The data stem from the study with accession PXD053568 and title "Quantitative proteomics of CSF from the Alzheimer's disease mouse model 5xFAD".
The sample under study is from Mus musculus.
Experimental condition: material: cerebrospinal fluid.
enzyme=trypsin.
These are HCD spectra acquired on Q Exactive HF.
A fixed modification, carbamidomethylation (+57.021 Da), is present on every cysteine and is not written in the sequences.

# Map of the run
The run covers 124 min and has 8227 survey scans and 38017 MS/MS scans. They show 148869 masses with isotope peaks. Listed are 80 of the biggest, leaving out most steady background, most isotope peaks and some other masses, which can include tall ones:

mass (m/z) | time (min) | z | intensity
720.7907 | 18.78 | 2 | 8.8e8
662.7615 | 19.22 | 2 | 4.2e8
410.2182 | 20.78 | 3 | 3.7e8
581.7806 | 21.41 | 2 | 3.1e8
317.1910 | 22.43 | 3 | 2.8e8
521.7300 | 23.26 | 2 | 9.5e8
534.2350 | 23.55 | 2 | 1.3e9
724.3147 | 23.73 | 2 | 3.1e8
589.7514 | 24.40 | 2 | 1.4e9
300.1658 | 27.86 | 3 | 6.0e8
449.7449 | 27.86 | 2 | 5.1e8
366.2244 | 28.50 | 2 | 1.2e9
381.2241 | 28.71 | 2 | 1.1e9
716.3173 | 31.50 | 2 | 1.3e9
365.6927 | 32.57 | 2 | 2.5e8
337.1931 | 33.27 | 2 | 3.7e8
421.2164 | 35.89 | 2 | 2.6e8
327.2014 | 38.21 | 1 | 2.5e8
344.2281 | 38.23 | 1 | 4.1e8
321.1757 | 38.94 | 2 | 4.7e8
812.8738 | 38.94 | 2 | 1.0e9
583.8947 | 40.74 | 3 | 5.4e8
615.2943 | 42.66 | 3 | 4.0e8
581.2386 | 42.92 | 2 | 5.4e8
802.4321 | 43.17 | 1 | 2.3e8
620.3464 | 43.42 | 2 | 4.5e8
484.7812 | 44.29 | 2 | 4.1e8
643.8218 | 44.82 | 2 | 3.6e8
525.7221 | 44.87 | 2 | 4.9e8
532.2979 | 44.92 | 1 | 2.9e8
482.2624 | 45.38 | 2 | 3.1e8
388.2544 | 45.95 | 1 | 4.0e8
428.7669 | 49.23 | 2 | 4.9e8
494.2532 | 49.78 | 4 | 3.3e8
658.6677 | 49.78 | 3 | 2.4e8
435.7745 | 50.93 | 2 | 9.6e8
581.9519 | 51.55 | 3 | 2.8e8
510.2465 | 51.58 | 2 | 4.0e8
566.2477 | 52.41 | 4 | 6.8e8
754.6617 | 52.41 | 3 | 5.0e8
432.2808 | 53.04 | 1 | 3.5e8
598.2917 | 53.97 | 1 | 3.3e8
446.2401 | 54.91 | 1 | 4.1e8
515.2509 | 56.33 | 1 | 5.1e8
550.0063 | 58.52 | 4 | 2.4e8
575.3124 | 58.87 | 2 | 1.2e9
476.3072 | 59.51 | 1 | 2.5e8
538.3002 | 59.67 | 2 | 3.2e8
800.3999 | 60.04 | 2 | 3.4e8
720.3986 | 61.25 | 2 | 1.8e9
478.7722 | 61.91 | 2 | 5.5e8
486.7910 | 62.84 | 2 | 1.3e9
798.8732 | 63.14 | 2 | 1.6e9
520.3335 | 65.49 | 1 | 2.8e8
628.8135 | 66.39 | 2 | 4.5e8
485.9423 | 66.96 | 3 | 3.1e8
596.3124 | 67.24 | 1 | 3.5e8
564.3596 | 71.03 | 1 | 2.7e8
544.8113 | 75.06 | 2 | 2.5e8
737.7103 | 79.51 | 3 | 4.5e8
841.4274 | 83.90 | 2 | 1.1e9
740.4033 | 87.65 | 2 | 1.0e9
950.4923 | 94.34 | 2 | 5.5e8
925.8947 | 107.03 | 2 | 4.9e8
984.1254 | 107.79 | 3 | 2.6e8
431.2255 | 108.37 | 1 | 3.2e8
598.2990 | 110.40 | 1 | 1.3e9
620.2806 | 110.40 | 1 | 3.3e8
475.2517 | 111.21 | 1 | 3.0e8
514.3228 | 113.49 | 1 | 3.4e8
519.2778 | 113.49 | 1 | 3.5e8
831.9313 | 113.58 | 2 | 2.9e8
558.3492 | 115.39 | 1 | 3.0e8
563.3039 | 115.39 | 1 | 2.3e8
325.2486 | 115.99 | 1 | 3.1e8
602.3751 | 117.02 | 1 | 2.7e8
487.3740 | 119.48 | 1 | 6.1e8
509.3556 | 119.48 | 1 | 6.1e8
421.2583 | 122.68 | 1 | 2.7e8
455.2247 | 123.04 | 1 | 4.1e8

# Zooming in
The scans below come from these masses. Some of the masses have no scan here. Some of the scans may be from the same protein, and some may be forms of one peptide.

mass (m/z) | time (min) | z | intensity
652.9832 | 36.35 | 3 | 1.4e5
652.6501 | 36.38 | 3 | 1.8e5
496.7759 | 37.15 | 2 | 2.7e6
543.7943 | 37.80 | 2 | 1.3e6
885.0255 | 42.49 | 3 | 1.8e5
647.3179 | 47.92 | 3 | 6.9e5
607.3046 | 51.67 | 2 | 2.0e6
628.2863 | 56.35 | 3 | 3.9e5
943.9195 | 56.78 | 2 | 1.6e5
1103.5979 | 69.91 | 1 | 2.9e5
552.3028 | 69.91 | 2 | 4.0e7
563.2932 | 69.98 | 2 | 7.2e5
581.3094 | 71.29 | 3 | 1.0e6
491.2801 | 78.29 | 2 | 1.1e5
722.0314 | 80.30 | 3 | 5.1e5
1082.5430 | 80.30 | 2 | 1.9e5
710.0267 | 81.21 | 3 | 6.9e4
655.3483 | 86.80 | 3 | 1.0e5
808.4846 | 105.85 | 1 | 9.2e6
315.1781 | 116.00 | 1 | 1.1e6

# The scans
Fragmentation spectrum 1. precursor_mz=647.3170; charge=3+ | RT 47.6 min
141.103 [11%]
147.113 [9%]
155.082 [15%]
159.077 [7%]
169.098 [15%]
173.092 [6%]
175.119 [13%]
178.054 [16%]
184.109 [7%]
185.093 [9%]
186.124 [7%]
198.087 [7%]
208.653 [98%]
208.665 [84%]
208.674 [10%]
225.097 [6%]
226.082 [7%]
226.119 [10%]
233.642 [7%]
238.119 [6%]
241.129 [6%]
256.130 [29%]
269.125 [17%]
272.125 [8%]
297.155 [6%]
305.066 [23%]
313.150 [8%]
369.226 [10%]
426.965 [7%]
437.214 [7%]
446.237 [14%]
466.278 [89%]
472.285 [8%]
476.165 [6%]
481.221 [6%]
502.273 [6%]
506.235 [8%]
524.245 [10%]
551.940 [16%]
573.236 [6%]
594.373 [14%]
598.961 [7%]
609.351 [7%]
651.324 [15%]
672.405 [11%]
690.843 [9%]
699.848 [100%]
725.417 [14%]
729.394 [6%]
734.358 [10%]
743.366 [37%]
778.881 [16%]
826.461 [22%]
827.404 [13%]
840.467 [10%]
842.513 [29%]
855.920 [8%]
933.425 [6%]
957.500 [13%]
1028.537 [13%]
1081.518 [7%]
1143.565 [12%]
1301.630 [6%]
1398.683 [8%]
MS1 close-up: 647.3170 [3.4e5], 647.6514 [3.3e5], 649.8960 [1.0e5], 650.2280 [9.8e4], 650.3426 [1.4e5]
What each peak is: PA-CO internal 141.103, GP internal 155.082, GT internal 159.077, PA internal 169.098, y1 175.119, SP internal 185.093, GPA internal 226.119, y4++ 233.642, TGP-H2O internal 238.119, TGP internal 256.130, b4-H2O 269.125, SPS internal 272.125, GTGP internal 313.150, y3 369.226, b6-H2O 437.214, y4 466.278, b7-H2O 524.245, PSADAM internal 573.236, y5 594.373, y12++ 651.324, y13-H2O++ 690.843, y13++ 699.848, y6 725.417, y14-H2O++ 734.358, y14++ 743.366, y15++ 778.881, y7 826.461, y16++ 827.404, y17++ 855.920, y8 957.500, y9 1028.537, y10 1143.565, y12 1301.630, y13 1398.683
ID: AGTGPASPSADAMTMKPPPR - very strong, 99%
From: Contactin-2 (Cntn2, Q61330)

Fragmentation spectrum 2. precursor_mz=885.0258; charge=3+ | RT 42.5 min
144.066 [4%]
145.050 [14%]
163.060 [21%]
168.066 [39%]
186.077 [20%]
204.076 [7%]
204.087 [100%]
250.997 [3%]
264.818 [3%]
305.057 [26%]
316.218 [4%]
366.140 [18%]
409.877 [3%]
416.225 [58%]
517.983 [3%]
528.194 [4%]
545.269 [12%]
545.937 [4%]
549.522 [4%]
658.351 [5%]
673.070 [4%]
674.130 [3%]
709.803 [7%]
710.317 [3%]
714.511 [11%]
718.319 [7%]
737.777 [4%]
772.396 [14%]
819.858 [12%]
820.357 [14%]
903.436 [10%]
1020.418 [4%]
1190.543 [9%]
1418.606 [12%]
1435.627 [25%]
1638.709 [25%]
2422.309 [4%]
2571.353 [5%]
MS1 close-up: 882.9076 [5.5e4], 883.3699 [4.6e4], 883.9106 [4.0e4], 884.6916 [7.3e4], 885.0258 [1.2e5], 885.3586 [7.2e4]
What each peak is: ox HexNAc fragment 144.066, ox HexNAc-2H2O 168.066, ox HexNAc-H2O 186.077, ox HexNAc 204.087, ox HexHexNAc 366.140, y4 416.225, ox Hex2HexNAc 528.194, y5 545.269, y6 658.351, Y0++ 718.319, y7 772.396, Y1++ 819.858, Y1++ isotope 820.357, y8 903.436, b9 1020.418, y11 1190.543, Y0 1435.627, Y1 1638.709
ID: MN(+1216.42)GTEMNLEPGSR picked at isotope +1 - strong, 90%
From: Contactin-2 (Cntn2, Q61330)

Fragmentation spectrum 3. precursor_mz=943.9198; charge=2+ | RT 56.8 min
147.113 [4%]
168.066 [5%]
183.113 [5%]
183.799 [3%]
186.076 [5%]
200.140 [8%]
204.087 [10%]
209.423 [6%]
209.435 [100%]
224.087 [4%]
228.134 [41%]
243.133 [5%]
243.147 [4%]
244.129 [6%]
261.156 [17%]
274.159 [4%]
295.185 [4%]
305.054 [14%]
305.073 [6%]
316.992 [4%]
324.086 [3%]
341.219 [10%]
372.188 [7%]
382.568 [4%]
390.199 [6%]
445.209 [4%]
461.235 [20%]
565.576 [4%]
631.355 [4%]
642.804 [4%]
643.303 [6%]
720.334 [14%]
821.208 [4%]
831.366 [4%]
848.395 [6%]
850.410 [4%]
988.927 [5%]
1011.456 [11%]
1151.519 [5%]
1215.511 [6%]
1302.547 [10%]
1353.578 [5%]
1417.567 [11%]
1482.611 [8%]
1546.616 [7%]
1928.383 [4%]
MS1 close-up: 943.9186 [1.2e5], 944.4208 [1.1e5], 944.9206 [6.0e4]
What each peak is: y1 147.113, a2 200.140, b2 228.134, LE internal 243.133, y2-H2O 243.147, y2-NH3 244.129, y2 261.156, b3 341.219, y3-H2O 372.188, y3 390.199, y4 461.235, y6 720.334, y7-NH3 831.366, y7 848.395, y8 1011.456, y10-CH4SO 1151.519, y10 1215.511, y11 1302.547, y12-CH4SO 1353.578, y12 1417.567, y13-CH4SO 1482.611, y13 1546.616
ID: LNLEDSGM(+15.99)YQCVAENK - very strong, 99%
From: Contactin-2 (Cntn2, Q61330)

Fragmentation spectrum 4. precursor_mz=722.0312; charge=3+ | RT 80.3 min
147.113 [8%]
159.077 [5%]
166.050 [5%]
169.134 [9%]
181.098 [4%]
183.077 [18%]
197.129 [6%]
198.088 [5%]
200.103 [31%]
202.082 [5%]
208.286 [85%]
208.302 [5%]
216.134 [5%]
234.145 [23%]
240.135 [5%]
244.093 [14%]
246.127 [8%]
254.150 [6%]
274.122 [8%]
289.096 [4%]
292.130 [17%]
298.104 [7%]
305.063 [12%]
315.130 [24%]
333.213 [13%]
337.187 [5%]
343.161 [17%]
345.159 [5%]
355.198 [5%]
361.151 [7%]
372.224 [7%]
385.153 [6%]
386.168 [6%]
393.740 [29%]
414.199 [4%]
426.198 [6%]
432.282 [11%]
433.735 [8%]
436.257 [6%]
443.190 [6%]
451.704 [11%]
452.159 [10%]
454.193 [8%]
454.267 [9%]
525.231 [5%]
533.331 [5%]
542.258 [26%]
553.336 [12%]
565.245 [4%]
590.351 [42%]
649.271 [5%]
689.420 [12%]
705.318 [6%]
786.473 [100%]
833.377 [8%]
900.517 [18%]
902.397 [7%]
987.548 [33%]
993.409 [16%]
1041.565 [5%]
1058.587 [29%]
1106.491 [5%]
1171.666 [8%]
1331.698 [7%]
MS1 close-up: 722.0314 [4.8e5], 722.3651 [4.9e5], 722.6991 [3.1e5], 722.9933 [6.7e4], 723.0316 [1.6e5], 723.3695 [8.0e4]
What each peak is: y1 147.113, AS internal 159.077, PV-CO internal 169.134, b2-NH3 183.077, PV internal 197.129, b2 200.103, SN internal 202.082, y2-H2O 216.134, y2 234.145, QD internal 244.093, CL-CO internal 246.127, PVG internal 254.150, CL internal 274.122, QC internal 289.096, YQ internal 292.130, b3-NH3 298.104, b3 315.130, y3 333.213, DAGV internal 343.161, CLA internal 345.159, PVGT internal 355.198, b4 386.168, y8++ 393.740, y4 432.282, b5 443.190, YQC internal 452.159, PVGTV internal 454.267, b6-NH3 525.231, y5 533.331, b6 542.258, PVGTVV internal 553.336, YQCL internal 565.245, y6 590.351, y7 689.420, b7 705.318, y8 786.473, b8 833.377, y9 900.517, y10 987.548, b9 993.409, y11-NH3 1041.565, y11 1058.587, b10 1106.491, y12 1171.666, y13 1331.698
ID: AQDAGVYQCLASNPVGTVVSK - very strong, 99%
From: Contactin-2 (Cntn2, Q61330)

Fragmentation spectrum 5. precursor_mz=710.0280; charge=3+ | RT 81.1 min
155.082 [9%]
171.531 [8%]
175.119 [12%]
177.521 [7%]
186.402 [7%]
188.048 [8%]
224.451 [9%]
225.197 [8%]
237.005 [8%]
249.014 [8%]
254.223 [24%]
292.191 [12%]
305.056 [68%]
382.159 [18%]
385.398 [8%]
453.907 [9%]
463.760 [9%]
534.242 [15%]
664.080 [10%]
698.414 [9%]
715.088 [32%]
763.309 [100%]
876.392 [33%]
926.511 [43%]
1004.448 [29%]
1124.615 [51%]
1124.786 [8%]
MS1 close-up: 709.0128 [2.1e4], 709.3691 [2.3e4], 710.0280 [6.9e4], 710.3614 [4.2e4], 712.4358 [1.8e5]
What each peak is: y8++ 463.760, b4-H2O 534.242, y6 698.414, b6 763.309, b7 876.392, y8 926.511, b8 1004.448, y10 1124.615
ID: M(+15.99)LYQND(-18.01)LQPTPMLHLTSK - very weak, 35%
From: Contactin-2 (Cntn2, Q61330), if the peptide is right

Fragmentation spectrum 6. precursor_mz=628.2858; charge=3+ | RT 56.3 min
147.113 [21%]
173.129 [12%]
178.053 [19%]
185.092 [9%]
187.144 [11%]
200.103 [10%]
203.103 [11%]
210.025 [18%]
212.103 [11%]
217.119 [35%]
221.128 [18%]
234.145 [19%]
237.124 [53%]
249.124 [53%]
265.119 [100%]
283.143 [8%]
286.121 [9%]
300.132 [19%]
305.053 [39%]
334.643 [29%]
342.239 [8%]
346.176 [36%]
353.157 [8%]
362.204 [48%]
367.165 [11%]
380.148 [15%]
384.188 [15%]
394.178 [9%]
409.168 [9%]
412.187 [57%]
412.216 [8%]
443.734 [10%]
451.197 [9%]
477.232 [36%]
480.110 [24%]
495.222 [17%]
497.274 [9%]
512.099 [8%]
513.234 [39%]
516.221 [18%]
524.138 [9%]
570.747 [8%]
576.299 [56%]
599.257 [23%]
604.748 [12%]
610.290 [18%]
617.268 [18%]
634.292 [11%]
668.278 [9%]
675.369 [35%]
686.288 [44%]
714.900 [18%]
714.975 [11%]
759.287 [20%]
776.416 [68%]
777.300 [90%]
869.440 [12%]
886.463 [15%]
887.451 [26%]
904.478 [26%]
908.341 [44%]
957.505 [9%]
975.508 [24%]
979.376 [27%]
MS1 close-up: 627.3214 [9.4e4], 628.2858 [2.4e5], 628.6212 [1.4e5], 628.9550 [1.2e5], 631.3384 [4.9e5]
What each peak is: y1 147.113, AQ internal 200.103, y2-NH3 217.119, y2 234.145, TY-CO internal 237.124, TY internal 265.119, b6-H2O++ 300.132, b4 353.157, y4 362.204, b7-H2O++ 380.148, y9-H2O++ 443.734, y5 477.232, b5 516.221, y6 576.299, b6-H2O 599.257, b11++ 604.748, b6 617.268, y7 675.369, b7-H2O 759.287, y8 776.416, b7 777.300, y9-H2O 886.463, y9-NH3 887.451, y9 904.478, b8 908.341, y10-H2O 957.505, y10 975.508, b9 979.376
ID: HGGTYTCMAQTVVDGASK - very strong, 99%
From: Contactin-2 (Cntn2, Q61330)

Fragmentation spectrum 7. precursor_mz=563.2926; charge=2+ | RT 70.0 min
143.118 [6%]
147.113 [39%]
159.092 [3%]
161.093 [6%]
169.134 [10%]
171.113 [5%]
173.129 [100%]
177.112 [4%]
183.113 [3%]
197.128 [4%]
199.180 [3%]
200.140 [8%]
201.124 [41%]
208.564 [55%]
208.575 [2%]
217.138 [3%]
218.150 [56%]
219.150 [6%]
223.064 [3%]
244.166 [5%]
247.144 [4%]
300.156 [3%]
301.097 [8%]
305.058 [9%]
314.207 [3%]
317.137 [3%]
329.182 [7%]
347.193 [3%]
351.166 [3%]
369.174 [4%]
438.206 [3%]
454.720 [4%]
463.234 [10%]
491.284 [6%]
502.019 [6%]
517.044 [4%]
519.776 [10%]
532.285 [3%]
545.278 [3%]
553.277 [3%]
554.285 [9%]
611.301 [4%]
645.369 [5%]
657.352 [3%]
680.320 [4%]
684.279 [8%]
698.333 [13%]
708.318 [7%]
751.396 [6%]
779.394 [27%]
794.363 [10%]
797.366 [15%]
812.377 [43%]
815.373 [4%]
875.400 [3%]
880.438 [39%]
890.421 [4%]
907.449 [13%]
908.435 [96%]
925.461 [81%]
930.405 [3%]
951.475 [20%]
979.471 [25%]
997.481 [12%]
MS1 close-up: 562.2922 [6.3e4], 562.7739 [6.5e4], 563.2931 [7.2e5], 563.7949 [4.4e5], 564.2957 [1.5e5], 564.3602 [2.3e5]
What each peak is: y1 147.113, a2 173.129, b2-H2O 183.113, y2-H2O 200.140, b2 201.124, y2 218.150, b3 314.207, y3-H2O 329.182, y3 347.193, y8-NH3++ 454.720, y8++ 463.234, y9++ 519.776, parent-H2O++ 554.285, y5 611.301, y6-H2O 680.320, y6 698.333, a7 751.396, b7 779.394, y7-H2O 794.363, y7 812.377, a8 880.438, b8-H2O 890.421, y8-H2O 907.449, b8 908.435, y8 925.461, a9 951.475, b9 979.471
ID: SLLNSLEEAK plus a sodium ion in place of a proton (+21.982 Da), site not determined - strong, 90%
From: Clusterin (Clu, Q06890)

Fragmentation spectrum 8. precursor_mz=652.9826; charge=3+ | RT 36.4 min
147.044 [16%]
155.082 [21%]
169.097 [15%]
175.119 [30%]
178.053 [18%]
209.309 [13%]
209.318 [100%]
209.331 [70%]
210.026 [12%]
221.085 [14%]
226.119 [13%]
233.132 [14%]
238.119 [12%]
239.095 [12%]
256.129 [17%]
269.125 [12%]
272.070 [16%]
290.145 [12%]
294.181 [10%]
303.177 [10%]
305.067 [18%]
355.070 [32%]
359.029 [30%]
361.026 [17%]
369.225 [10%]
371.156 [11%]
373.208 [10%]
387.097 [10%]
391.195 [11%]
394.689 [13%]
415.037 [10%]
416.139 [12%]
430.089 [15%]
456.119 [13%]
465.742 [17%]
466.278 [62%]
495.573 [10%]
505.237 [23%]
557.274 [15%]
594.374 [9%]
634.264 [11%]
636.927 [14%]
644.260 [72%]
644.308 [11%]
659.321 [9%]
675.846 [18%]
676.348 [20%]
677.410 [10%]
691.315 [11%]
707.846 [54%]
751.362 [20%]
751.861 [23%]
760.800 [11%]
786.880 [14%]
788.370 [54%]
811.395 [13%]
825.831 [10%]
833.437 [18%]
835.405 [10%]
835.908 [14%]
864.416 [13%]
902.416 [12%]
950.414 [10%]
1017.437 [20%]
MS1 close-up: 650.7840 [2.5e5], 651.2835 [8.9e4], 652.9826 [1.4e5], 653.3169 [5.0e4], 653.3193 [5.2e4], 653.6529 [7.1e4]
What each peak is: y1 175.119, b4-H2O 269.125, y3 369.225, y4 466.278, y5 594.374, y12++ 659.321, y13-CH4SO++ 675.846, y13-CH4SO++ isotope 676.348, y13++ 707.846, y14++ 751.362, y14++ isotope 751.861, y15++ 786.880, y16++ 835.405, y16++ isotope 835.908
ID: AGTGPASPSADAM(+15.99)TMKPPPR picked at isotope +1 - weak, 55%; else AGTGPASPSADAMTM(+15.99)KPPPR picked at isotope +1 - very weak, 35%
Too few site-determining ions to place the modification firmly.
From: Contactin-2 (Cntn2, Q61330)

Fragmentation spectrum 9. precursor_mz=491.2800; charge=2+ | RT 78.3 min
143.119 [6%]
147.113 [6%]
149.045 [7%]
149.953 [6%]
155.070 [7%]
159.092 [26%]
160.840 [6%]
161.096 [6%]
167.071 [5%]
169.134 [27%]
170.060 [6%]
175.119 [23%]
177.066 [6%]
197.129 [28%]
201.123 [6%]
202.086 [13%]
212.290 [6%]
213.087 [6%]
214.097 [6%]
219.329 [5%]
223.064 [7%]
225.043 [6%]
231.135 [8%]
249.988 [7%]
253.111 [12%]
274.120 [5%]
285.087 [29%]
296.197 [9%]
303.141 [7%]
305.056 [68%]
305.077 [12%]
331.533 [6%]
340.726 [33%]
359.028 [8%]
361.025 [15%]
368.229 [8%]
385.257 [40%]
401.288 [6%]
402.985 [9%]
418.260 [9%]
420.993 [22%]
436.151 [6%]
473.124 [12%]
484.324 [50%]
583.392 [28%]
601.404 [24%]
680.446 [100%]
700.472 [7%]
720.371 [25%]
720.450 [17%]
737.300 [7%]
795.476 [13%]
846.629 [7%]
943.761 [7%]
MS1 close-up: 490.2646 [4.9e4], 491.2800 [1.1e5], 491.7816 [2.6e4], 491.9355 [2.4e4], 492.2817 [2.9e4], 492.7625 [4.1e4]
What each peak is: immonium W 159.092, y1 175.119, a2 274.120, PVV internal 296.197, y6++ 340.726, y3-NH3 368.229, y3 385.257, y4 484.324, y5 583.392, y6 680.446, y7 795.476
ID: WDPVVPLR - very strong, 99%
From: Contactin-2 (Cntn2, Q61330)

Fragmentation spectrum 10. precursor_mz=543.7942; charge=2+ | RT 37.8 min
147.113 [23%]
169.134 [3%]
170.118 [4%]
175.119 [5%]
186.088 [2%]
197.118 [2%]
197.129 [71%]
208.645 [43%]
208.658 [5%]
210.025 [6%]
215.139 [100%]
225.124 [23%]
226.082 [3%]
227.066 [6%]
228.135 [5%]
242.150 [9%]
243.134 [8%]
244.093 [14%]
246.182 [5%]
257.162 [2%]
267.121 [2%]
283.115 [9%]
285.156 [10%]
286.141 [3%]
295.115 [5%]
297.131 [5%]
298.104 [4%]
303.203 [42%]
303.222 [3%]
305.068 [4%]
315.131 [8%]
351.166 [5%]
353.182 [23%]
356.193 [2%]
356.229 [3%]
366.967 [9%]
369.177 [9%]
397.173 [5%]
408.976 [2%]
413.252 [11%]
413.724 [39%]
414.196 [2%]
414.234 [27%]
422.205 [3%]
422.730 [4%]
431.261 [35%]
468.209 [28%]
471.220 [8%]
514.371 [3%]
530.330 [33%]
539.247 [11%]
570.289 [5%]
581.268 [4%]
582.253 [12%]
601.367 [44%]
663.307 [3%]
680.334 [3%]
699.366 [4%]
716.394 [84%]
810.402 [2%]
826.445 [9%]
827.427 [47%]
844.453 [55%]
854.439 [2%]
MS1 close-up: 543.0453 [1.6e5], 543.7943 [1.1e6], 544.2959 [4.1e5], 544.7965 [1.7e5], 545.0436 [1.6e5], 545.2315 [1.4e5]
What each peak is: y1 147.113, QG internal 186.088, a2 215.139, b2-H2O 225.124, VQ internal 228.135, IQ internal 242.150, b2 243.134, QN(+0.98) internal 244.093, y2 246.182, VQG internal 285.156, N(+0.98)AV internal 286.141, y3 303.203, QN(+0.98)A internal 315.131, b3-H2O 353.182, AVQG internal 356.193, y4-H2O 413.252, QN(+0.98)AV internal 414.196, y4-NH3 414.234, y8++ 422.730, y4 431.261, b4-H2O 468.209, y5 530.330, b5-H2O 539.247, y6 601.367, y7-NH3 699.366, y7 716.394, y8-NH3 827.427, y8 844.453
ID: EIQN(+0.98)AVQGVK - very strong, 99%
From: Clusterin (Clu, Q06890)

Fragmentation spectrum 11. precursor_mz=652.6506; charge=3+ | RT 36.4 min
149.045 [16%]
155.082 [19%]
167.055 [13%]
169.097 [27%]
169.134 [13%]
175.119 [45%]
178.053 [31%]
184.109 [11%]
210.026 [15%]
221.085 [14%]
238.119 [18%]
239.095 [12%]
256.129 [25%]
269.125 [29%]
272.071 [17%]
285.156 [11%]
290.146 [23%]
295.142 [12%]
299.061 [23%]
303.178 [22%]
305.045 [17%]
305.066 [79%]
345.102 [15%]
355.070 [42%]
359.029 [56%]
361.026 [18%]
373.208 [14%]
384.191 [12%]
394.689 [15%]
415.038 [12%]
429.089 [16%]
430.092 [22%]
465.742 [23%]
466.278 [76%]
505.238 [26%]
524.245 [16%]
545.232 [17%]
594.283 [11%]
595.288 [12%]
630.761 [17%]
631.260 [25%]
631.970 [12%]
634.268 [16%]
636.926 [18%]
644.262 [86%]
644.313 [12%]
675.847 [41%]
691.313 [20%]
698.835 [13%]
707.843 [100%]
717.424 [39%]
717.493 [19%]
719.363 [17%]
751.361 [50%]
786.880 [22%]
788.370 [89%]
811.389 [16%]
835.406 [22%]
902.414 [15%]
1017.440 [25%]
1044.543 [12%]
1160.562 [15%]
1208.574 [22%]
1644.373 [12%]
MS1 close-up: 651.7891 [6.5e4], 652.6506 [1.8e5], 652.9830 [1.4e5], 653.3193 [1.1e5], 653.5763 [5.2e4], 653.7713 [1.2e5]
What each peak is: y1 175.119, TGP-H2O internal 238.119, TGP internal 256.129, b4-H2O 269.125, b5 384.191, y4 466.278, b7-H2O 524.245, y13-CH4SO++ 675.847, y13-H2O++ 698.835, y13++ 707.843, y14-CH4SO++ 719.363, y14++ 751.361, y15++ 786.880, y16++ 835.406, y9 1044.543
ID: AGTGPASPSADAMTM(+15.99)KPPPR - weak, 45%; else AGTGPASPSADAM(+15.99)TMKPPPR - weak, 40%
Too few site-determining ions to place the modification firmly.
From: Contactin-2 (Cntn2, Q61330)

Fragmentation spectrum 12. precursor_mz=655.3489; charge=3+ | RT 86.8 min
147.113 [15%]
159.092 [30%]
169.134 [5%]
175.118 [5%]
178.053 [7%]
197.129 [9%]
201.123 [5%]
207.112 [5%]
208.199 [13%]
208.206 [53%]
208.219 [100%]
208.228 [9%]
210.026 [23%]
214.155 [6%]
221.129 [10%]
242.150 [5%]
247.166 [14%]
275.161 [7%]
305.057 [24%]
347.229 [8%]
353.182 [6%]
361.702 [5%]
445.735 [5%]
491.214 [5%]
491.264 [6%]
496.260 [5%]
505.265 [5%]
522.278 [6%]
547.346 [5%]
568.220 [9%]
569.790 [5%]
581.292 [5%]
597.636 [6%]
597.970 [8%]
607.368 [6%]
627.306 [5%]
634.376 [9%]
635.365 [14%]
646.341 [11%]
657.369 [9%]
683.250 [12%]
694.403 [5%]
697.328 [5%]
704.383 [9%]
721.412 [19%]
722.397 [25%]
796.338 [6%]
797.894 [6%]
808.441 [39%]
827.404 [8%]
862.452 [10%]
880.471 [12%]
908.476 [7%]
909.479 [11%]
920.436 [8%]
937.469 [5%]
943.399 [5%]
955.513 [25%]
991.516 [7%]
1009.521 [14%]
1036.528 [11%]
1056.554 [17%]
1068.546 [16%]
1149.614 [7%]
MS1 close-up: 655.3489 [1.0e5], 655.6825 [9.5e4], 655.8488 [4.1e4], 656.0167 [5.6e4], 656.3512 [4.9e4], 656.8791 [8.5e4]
What each peak is: y1 147.113, immonium W 159.092, y3 347.229, b7++ 361.702, b8-H2O++ 445.735, b9-H2O++ 496.260, b9++ 505.265, b5 522.278, y5 547.346, b10-H2O++ 569.790, a6 607.368, y6 634.376, b6 635.365, a7 694.403, b7-H2O 704.383, y7 721.412, b7 722.397, y8 808.441, b8 908.476, y9 955.513, b9-H2O 991.516, b9 1009.521, y10 1056.554
ID: RPPGNISWTFSSSSLSLK - very strong, 99%
From: Contactin-2 (Cntn2, Q61330)

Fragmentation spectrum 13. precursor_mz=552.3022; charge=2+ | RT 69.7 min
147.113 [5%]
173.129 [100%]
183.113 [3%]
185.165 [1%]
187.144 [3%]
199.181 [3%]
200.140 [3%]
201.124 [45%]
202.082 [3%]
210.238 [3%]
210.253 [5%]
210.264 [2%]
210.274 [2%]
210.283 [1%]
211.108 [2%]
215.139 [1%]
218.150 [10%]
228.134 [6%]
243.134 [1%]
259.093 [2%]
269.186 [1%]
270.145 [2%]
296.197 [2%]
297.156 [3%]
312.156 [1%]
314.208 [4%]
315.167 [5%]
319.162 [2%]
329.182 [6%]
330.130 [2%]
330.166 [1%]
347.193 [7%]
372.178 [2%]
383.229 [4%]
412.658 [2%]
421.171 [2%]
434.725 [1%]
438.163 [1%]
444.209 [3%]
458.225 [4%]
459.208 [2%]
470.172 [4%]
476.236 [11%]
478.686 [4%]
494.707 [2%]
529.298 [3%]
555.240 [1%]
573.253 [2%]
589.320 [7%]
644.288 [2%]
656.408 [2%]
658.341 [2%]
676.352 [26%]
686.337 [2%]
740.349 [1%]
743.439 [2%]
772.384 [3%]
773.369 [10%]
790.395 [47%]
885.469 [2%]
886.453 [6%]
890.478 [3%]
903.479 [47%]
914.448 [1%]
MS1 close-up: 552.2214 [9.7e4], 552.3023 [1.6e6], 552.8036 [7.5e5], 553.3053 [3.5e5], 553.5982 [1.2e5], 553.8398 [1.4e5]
Against scan 7, the neutral mass is about 21.98 Da lighter. Recurring here: scan 7's b2, b3, y1, y2 and y3. Moved by the same mass: that scan's b8 to 886.453, y5 to 589.320, y6 to 676.352, y7 to 790.395, y8 to 903.479.
What each peak is: y1 147.113, a2 173.129, b2-H2O 183.113, y2-H2O 200.140, b2 201.124, NS internal 202.082, LE-CO internal 215.139, y2 218.150, LN internal 228.134, LE internal 243.134, EE internal 259.093, b3-H2O 296.197, LNS-H2O internal 297.156, b3 314.208, LNS internal 315.167, y3-H2O 329.182, EEA internal 330.130, y3-NH3 330.166, y3 347.193, LEE internal 372.178, NSLE internal 444.209, y4-H2O 458.225, y4-NH3 459.208, y4 476.236, y5 589.320, y6-H2O 658.341, y6 676.352, y7-H2O 772.384, y7-NH3 773.369, y7 790.395, y8-H2O 885.469, b8 886.453, y8 903.479
ID: SLLNSLEEAK - very strong, 99%
From: Clusterin (Clu, Q06890)

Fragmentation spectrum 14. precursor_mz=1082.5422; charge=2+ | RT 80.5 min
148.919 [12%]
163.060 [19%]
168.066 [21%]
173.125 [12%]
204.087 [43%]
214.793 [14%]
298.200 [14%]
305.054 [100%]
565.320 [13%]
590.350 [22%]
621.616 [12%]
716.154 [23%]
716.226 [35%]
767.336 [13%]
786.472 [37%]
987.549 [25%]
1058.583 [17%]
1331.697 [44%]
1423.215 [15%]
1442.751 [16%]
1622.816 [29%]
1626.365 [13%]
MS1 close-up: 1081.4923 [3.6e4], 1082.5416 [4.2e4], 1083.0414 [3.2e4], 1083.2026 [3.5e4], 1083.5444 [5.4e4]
The same neutral mass as scan 4, at another charge and at about the same time. Shared peaks include scan 4's y6, y8, y10, y11 and y13.
What each peak is: y6 590.350, y8 786.472, y10 987.549, y11 1058.583, y13 1331.697, y15 1622.816
ID: AQDAGVYQCLASNPVGTVVSK - strong, 90%
From: Contactin-2 (Cntn2, Q61330)

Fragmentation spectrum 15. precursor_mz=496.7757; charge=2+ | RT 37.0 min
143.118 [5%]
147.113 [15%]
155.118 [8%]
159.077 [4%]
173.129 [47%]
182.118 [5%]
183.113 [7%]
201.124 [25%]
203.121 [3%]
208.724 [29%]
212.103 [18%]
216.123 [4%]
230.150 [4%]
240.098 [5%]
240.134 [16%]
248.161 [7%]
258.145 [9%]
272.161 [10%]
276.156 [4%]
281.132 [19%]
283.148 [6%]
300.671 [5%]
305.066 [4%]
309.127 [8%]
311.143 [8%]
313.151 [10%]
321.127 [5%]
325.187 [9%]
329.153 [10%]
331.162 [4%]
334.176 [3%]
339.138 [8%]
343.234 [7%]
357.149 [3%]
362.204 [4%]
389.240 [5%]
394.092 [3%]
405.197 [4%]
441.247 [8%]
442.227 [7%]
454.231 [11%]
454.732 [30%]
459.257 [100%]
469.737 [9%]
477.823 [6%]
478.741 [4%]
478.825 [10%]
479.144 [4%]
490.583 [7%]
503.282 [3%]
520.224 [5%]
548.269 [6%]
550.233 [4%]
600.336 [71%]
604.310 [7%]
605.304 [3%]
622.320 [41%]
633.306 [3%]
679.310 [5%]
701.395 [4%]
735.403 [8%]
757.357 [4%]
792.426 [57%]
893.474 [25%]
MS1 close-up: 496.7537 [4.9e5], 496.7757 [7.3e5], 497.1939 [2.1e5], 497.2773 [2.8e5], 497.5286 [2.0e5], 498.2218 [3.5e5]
What each peak is: y1 147.113, TG internal 159.077, a2 173.129, b2-H2O 183.113, b2 201.124, PN internal 212.103, a3 230.150, b3-H2O 240.134, y2 248.161, b3 258.145, TGL internal 272.161, PNT internal 313.151, GLY internal 334.176, y3 362.204, y4-H2O 441.247, y4-NH3 442.227, y4 459.257, y5-H2O 604.310, y5 622.320, y6 735.403, y7 792.426, y8 893.474
ID: VTGLYPNTK - very strong, 99%
From: Contactin-2 (Cntn2, Q61330)

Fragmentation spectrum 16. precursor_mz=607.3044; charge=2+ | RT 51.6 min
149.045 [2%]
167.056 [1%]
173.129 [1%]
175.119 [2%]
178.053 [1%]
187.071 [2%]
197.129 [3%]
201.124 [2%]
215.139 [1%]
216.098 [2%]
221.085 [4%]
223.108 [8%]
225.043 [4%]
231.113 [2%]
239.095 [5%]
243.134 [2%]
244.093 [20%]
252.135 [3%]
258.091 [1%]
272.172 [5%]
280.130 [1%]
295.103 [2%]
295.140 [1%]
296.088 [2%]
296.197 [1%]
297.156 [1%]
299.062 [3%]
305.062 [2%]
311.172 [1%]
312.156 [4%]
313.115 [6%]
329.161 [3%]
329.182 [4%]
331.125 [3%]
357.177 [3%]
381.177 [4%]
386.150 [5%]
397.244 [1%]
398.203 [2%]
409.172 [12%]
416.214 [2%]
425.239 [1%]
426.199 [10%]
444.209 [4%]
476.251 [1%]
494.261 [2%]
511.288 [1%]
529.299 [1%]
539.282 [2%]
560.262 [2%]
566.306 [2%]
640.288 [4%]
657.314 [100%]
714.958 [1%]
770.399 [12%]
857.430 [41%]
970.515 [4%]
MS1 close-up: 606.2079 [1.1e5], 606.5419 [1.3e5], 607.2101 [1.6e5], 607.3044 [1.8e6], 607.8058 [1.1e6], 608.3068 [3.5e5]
What each peak is: IS-CO internal 173.129, y1 175.119, GE internal 187.071, IS internal 201.124, EI-CO internal 215.139, a3 216.098, EI internal 243.134, b3 244.093, PC internal 258.091, y2 272.172, y5++ 329.161, a4 329.182, b4 357.177, PCQ internal 386.150, a5 416.214, b5-H2O 426.199, b5 444.209, b6-H2O 539.282, y4 560.262, y5-NH3 640.288, y5 657.314, y6 770.399, y7 857.430, y8 970.515
ID: GGEISIPCQPR - very strong, 99%
From: Contactin-2 (Cntn2, Q61330)

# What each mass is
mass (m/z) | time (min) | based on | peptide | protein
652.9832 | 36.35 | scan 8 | AGTGPASPSADAM(+15.99)TMKPPPR picked at isotope +1 (site uncertain) | Cntn2
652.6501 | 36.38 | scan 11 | AGTGPASPSADAMTM(+15.99)KPPPR (site uncertain) | Cntn2
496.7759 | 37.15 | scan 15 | VTGLYPNTK | Cntn2
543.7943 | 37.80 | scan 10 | EIQN(+0.98)AVQGVK | Clu
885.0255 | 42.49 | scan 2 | MN(+1216.42)GTEMNLEPGSR picked at isotope +1 | Cntn2
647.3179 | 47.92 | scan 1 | AGTGPASPSADAMTMKPPPR | Cntn2
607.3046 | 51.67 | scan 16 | GGEISIPCQPR | Cntn2
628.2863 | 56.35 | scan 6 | HGGTYTCMAQTVVDGASK | Cntn2
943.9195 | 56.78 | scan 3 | LNLEDSGM(+15.99)YQCVAENK | Cntn2
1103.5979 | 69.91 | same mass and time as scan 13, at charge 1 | SLLNSLEEAK | Clu
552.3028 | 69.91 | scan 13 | SLLNSLEEAK | Clu
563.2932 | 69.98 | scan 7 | SLLNSLEEAK with a sodium ion in place of a proton (+21.982 Da) (unlocalised) | Clu
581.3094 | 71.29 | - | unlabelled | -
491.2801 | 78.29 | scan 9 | WDPVVPLR | Cntn2
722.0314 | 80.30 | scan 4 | AQDAGVYQCLASNPVGTVVSK | Cntn2
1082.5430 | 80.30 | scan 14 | AQDAGVYQCLASNPVGTVVSK | Cntn2
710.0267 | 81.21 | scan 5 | M(+15.99)LYQND(-18.01)LQPTPMLHLTSK (only a guess) | Cntn2, if the peptide is right
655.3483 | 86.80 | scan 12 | RPPGNISWTFSSSSLSLK | Cntn2
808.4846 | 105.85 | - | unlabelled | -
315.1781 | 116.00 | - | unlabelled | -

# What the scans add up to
- Scans 1, 2, 3, 4, 6, 8, 9, 11, 12, 14, 15 and 16: 9 peptides of Contactin-2 (Cntn2, Q61330). These scans cover residues 77-89, 105-125, 387-402, 435-445, 583-600, 877-885 and 896-941 of its 1040 residues. Scan 5 may belong here too.
- Scans 7, 10 and 13: 2 peptides of Clusterin (Clu, Q06890). These scans cover residues 44-53 and 68-77 of its 448 residues.